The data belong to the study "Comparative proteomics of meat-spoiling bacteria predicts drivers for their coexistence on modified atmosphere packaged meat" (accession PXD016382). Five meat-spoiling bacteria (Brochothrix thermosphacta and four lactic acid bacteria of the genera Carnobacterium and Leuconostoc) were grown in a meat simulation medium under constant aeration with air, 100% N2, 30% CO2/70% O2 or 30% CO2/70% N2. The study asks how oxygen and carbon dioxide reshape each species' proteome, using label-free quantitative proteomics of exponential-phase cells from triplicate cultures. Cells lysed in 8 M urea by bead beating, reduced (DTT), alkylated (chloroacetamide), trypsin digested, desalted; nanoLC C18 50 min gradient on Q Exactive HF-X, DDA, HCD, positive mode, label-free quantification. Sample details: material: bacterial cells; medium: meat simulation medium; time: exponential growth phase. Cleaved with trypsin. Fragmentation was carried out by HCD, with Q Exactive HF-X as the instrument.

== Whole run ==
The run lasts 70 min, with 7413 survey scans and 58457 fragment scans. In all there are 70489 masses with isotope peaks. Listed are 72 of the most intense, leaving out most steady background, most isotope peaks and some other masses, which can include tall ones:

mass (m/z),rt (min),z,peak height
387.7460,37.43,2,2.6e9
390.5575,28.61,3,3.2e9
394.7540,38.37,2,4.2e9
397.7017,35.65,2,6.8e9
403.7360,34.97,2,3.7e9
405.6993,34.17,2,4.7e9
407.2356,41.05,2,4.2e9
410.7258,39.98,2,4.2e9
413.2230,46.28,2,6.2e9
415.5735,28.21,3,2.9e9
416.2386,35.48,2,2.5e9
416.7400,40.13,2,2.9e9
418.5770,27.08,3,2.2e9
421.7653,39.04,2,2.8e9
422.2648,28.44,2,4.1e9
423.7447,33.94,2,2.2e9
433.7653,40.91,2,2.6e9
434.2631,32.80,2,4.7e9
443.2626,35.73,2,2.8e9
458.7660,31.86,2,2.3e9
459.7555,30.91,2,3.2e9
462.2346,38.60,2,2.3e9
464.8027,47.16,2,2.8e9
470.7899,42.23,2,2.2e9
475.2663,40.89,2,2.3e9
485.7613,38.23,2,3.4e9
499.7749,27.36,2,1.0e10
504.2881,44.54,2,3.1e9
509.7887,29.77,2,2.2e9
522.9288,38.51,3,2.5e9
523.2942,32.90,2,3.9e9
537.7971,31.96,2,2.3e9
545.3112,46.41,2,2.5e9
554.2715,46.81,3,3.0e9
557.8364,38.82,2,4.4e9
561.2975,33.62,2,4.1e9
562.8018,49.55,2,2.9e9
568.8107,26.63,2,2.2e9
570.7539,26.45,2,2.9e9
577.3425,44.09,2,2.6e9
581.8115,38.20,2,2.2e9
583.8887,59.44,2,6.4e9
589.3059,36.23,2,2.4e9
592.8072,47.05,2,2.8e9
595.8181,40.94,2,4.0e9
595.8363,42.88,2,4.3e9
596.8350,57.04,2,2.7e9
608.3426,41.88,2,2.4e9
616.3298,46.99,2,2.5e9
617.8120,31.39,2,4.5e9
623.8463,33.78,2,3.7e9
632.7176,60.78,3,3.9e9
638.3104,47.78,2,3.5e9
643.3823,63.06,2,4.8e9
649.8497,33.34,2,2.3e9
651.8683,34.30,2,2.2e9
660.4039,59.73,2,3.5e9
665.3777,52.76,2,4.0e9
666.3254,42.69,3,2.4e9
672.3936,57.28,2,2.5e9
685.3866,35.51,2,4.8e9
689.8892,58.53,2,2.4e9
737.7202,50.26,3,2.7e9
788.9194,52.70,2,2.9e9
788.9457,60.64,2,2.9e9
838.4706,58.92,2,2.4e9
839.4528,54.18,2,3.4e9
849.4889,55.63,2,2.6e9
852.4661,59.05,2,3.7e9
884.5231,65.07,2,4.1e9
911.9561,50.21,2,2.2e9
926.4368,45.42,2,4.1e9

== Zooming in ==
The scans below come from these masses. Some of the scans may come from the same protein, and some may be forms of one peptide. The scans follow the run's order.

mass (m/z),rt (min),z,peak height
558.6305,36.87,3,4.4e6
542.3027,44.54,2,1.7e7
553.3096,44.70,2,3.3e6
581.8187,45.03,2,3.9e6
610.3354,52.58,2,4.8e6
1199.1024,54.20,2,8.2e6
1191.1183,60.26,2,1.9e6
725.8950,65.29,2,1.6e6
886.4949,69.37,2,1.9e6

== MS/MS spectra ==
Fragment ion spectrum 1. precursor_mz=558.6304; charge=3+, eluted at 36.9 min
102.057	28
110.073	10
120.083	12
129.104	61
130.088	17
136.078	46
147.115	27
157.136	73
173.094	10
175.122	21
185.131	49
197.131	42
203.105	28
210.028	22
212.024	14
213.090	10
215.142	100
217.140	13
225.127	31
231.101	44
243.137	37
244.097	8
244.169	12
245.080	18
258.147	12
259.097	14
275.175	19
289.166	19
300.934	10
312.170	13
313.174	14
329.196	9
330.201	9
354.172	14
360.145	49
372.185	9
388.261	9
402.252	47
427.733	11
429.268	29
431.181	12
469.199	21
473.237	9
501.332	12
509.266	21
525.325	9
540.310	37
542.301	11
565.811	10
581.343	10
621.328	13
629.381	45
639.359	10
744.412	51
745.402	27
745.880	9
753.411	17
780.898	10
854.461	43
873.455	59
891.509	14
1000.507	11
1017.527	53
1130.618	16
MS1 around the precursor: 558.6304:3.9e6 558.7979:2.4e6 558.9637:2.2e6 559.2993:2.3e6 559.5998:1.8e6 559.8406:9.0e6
Rank 1: LATEEIYTNNHLQK - 99%
Ions assigned:
imm. E	102.057
imm. H	110.073
y1-H2O	129.104
y1-NH3	130.088
imm. Y	136.078
y1	147.115
a2	157.136
b2	185.131
y2-NH3	258.147
y2	275.175
EEI-H2O internal	354.172
TEE internal	360.145
EEI internal	372.185
y3	388.261
y7++	427.733
ATEE internal	431.181
y8++	509.266
y4	525.325
y9++	565.811
y10-H2O++	621.328
y6	753.411
y13++	780.898
y7	854.461
y8-NH3	1000.507
y8	1017.527
y9	1130.618

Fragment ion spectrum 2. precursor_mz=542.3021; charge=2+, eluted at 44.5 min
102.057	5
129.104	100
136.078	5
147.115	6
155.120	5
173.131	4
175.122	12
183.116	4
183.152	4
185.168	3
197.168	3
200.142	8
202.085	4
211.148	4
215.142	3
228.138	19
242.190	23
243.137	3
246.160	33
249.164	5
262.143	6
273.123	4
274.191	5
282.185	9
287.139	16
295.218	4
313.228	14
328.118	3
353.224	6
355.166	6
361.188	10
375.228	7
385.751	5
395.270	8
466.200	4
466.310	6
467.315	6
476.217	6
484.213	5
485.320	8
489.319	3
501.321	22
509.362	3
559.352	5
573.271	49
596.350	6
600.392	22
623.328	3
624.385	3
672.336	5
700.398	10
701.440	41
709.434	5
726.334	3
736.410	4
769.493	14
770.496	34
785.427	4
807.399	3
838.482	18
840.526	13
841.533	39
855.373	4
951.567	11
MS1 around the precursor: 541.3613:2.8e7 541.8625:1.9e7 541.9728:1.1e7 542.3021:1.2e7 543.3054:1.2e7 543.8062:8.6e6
Rank 1: D[-18.0106]GDITVNIVR - 45% or DGD[-18.0106]ITVNIVR - 40%
Ions assigned (best match):
y1	175.122
y2	274.191
b5-H2O	466.200
b5	484.213
y4	501.321
y5	600.392
y6	701.440

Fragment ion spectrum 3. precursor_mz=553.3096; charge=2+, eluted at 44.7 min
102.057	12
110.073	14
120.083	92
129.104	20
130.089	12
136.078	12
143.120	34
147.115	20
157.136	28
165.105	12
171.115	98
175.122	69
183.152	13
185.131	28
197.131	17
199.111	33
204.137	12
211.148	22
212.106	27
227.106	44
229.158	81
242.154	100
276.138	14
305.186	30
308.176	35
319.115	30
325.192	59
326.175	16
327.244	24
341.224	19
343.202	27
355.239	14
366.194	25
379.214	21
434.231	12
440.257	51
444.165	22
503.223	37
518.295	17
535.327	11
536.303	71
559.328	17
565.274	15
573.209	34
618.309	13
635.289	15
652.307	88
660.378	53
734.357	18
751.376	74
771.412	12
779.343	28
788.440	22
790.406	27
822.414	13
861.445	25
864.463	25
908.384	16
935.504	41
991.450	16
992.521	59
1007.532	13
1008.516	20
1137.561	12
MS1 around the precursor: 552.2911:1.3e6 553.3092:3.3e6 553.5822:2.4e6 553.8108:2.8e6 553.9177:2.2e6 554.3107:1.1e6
Rank 1: IGALVSMETGK - 99%
Ions assigned:
imm. E	102.057
y1-H2O	129.104
y1-NH3	130.089
a2	143.120
y1	147.115
b2	171.115
y2	204.137
b3	242.154
y3	305.186
a4	327.244
GALV internal	341.224
b4	355.239
y4	434.231
y5	565.274
y6	652.307
y7-NH3	734.357
y7	751.376
y8	864.463
y9	935.504
y10	992.521

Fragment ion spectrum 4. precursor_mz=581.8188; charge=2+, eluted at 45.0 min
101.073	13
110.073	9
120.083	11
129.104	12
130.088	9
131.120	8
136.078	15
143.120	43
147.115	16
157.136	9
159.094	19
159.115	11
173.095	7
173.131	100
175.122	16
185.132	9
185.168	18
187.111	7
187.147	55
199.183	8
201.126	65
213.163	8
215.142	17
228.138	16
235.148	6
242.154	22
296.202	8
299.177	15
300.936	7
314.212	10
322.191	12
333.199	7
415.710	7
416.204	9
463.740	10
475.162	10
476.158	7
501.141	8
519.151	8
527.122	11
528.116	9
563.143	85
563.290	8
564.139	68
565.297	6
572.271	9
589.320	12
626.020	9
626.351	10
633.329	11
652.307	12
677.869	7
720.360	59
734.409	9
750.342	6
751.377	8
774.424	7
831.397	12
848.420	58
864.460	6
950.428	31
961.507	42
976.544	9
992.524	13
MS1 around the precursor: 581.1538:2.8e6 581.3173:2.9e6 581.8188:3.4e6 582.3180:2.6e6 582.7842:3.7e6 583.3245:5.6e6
Rank 1: [+57.0215]-IGALVSMETGK - 35%
Ions assigned:
y1-H2O	129.104
y1-NH3	130.088
a1	143.120
y1	147.115
y2-NH3	187.111
b2	228.138
b3	299.177
y6	652.307
y7	751.377
y8	864.460
y10	992.524

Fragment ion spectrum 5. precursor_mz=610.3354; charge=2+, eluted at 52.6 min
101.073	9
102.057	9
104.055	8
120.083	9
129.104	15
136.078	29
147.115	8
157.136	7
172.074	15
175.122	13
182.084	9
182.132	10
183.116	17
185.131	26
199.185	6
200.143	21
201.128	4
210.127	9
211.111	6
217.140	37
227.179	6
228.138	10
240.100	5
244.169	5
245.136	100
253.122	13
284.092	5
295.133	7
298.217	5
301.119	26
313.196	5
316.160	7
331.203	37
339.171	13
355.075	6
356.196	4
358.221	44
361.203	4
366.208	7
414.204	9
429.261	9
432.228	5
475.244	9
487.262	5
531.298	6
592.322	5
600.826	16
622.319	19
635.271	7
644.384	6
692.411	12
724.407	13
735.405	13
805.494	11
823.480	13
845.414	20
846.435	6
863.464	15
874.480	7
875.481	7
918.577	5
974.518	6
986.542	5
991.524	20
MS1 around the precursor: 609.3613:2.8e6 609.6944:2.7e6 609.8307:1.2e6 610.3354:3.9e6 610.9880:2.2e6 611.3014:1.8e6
Rank 1: QVQQLFNWR as its M+1 isotope - 99%
Ions assigned:
a1	101.073
imm. F	120.083
y1	175.122
a2	200.143
b2-H2O	210.127
b2-NH3	211.111
b2	228.138
b3-NH3	339.171
b3	356.196
y2	361.203
y3	475.244
prec-H2O++	600.826
y4	622.319
y5	735.405
y6-NH3	846.435
y6	863.464
y7	991.524

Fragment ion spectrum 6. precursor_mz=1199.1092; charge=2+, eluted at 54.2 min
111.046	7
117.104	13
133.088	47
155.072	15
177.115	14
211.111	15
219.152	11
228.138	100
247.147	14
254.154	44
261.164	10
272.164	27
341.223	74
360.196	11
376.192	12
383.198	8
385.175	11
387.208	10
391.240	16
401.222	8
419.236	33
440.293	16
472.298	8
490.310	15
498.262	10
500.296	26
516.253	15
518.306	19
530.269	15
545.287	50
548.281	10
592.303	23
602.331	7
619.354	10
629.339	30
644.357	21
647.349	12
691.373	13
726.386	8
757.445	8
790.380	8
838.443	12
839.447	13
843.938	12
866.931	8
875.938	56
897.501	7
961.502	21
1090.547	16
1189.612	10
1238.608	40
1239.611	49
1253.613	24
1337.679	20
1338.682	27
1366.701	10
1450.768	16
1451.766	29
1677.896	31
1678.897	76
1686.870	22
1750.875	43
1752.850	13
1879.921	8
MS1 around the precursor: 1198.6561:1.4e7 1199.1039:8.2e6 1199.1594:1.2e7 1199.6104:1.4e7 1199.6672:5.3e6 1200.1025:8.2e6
Rank 1: GTIFVEPGTEIYEGM[+15.9949]IVGQNAR - 99%
Ions assigned:
b3-H2O	254.154
b3	272.164
FVE internal	376.192
VEPG internal	383.198
EPGT internal	385.175
a4	391.240
b4-H2O	401.222
b4	419.236
a5	490.310
PGTEI internal	498.262
b5-H2O	500.296
b5	518.306
y5	545.287
a6	619.354
b6-H2O	629.339
y6	644.357
b6	647.349
y7	757.445
y14-NH3++	790.380
y16-CH4SO++	843.938
y16-H2O++	866.931
y16++	875.938
y9-CH4SO	897.501
y9	961.502
y10	1090.547
y11-CH4SO	1189.612
y11	1253.613
y12	1366.701
y16-CH4SO	1686.870
y16	1750.875
y17	1879.921

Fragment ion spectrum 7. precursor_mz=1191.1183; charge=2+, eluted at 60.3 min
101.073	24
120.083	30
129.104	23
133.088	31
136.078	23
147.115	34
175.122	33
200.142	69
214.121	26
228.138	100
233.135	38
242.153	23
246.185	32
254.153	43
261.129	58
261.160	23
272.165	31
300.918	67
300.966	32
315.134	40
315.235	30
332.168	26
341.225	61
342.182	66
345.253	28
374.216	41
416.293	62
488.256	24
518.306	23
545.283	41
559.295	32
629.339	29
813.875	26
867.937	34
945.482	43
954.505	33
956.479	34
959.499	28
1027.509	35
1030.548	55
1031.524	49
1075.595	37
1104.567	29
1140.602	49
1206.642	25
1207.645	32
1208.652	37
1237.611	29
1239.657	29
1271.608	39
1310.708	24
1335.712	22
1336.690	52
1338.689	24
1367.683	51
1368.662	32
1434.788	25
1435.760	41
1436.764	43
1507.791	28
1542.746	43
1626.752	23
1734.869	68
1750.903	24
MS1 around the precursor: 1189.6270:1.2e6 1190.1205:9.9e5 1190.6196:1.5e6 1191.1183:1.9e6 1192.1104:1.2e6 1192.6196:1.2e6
Relative to scan 6, the neutral mass is about 15.98 Da lighter. Shared peaks include scan 6's b3, b5 and y5. Moved by the same mass, divided by the ion's charge: scan 6's y11 to 1237.611, y16 to 1734.869, y16++ to 867.937.
Rank 1: GTIFVEPGTEIYEGMIVGQNAR - 90%
Ions assigned:
imm. Q	101.073
imm. F	120.083
imm. Y	136.078
y1	175.122
b3-H2O	254.153
b3	272.165
y4	488.256
b5	518.306
y5	545.283
b6-H2O	629.339
y16++	867.937
y9	945.482
b10	1031.524
y11	1237.611
y16	1734.869

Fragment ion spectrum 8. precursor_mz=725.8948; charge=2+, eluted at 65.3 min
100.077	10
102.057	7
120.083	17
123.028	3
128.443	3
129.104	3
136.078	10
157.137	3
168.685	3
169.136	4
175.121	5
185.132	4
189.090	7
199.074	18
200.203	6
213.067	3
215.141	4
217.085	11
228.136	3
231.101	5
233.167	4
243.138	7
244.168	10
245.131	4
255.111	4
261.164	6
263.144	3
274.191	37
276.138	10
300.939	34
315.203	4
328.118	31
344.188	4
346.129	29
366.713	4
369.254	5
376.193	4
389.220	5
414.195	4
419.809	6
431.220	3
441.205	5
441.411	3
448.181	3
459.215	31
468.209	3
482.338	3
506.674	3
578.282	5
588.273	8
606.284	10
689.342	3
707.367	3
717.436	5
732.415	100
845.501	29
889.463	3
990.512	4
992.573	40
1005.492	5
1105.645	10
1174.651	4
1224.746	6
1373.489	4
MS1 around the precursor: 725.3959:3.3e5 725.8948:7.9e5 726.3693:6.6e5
Rank 1: DTELFIPFVDVR - 99%
Ions assigned:
imm. E	102.057
imm. F	120.083
y1	175.121
a2	189.090
b2-H2O	199.074
EL-CO internal	215.141
b2	217.085
TE internal	231.101
LF-CO internal	233.167
EL internal	243.138
PF internal	245.131
LF internal	261.164
y2	274.191
b3-H2O	328.118
TEL internal	344.188
b3	346.129
y6++	366.713
y3	389.220
a4	431.220
b4-H2O	441.205
b4	459.215
b5-H2O	588.273
b5	606.284
y6	732.415
y7	845.501
y8	992.573

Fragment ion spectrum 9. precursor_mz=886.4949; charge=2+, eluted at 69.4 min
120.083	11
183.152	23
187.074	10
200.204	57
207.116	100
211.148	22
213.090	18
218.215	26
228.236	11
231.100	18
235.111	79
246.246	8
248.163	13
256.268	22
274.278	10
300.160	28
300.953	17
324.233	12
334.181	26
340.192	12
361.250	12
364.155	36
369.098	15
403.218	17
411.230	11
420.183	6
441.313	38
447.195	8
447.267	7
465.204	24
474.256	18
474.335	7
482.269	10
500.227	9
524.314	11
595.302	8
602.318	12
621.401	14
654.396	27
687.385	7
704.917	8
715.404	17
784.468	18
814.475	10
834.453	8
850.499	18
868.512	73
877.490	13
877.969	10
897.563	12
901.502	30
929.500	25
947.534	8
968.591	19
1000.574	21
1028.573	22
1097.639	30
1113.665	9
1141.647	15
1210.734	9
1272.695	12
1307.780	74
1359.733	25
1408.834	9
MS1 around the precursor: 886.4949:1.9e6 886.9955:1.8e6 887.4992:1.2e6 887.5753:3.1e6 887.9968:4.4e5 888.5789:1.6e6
Rank 1: SFETPIEALYFLLTK - 99%
Ions assigned:
imm. F	120.083
a2	207.116
b2	235.111
y2	248.163
PIE internal	340.192
y3	361.250
b3	364.155
PIEA internal	411.230
b4-H2O	447.195
b4	465.204
y4	474.335
PIEAL internal	524.314
y5	621.401
y11++	654.396
PIEALY internal	687.385
y12++	704.917
y6	784.468
prec-H2O++	877.490
y7	897.563
y8	968.591
y9	1097.639
y10	1210.734
y11	1307.780
y12	1408.834

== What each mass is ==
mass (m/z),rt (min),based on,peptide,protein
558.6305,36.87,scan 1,LATEEIYTNNHLQK,Magnesium transporter CorA (A0A1D2LAU8)
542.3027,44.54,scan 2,D[-18.0106]GDITVNIVR (site uncertain),typA
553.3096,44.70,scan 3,IGALVSMETGK,typA
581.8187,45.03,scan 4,[+57.0215]-IGALVSMETGK (only a guess),"typA, if the peptide is right"
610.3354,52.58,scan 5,QVQQLFNWR as its M+1 isotope,Magnesium transporter CorA (A0A1D2LAU8)
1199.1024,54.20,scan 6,GTIFVEPGTEIYEGM[+15.9949]IVGQNAR,typA
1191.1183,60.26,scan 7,GTIFVEPGTEIYEGMIVGQNAR,typA
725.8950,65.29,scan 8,DTELFIPFVDVR,Uncharacterized protein (A0A1D2K9B9)
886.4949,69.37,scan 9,SFETPIEALYFLLTK,Magnesium transporter CorA (A0A1D2LAU8)

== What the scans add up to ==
- Scans 1, 5 and 9: 3 peptides of Magnesium transporter CorA (CNY62_10165, A0A1D2LAU8). These scans cover residues 118-132, 163-171 and 189-202 of its 312 residues.
- Scans 2, 3, 6 and 7: 3 peptides of Large ribosomal subunit assembly factor BipA (typA, A0A1D2L7H3). These scans cover residues 489-499 and 512-543 of its 609 residues. Scan 4 may belong here too.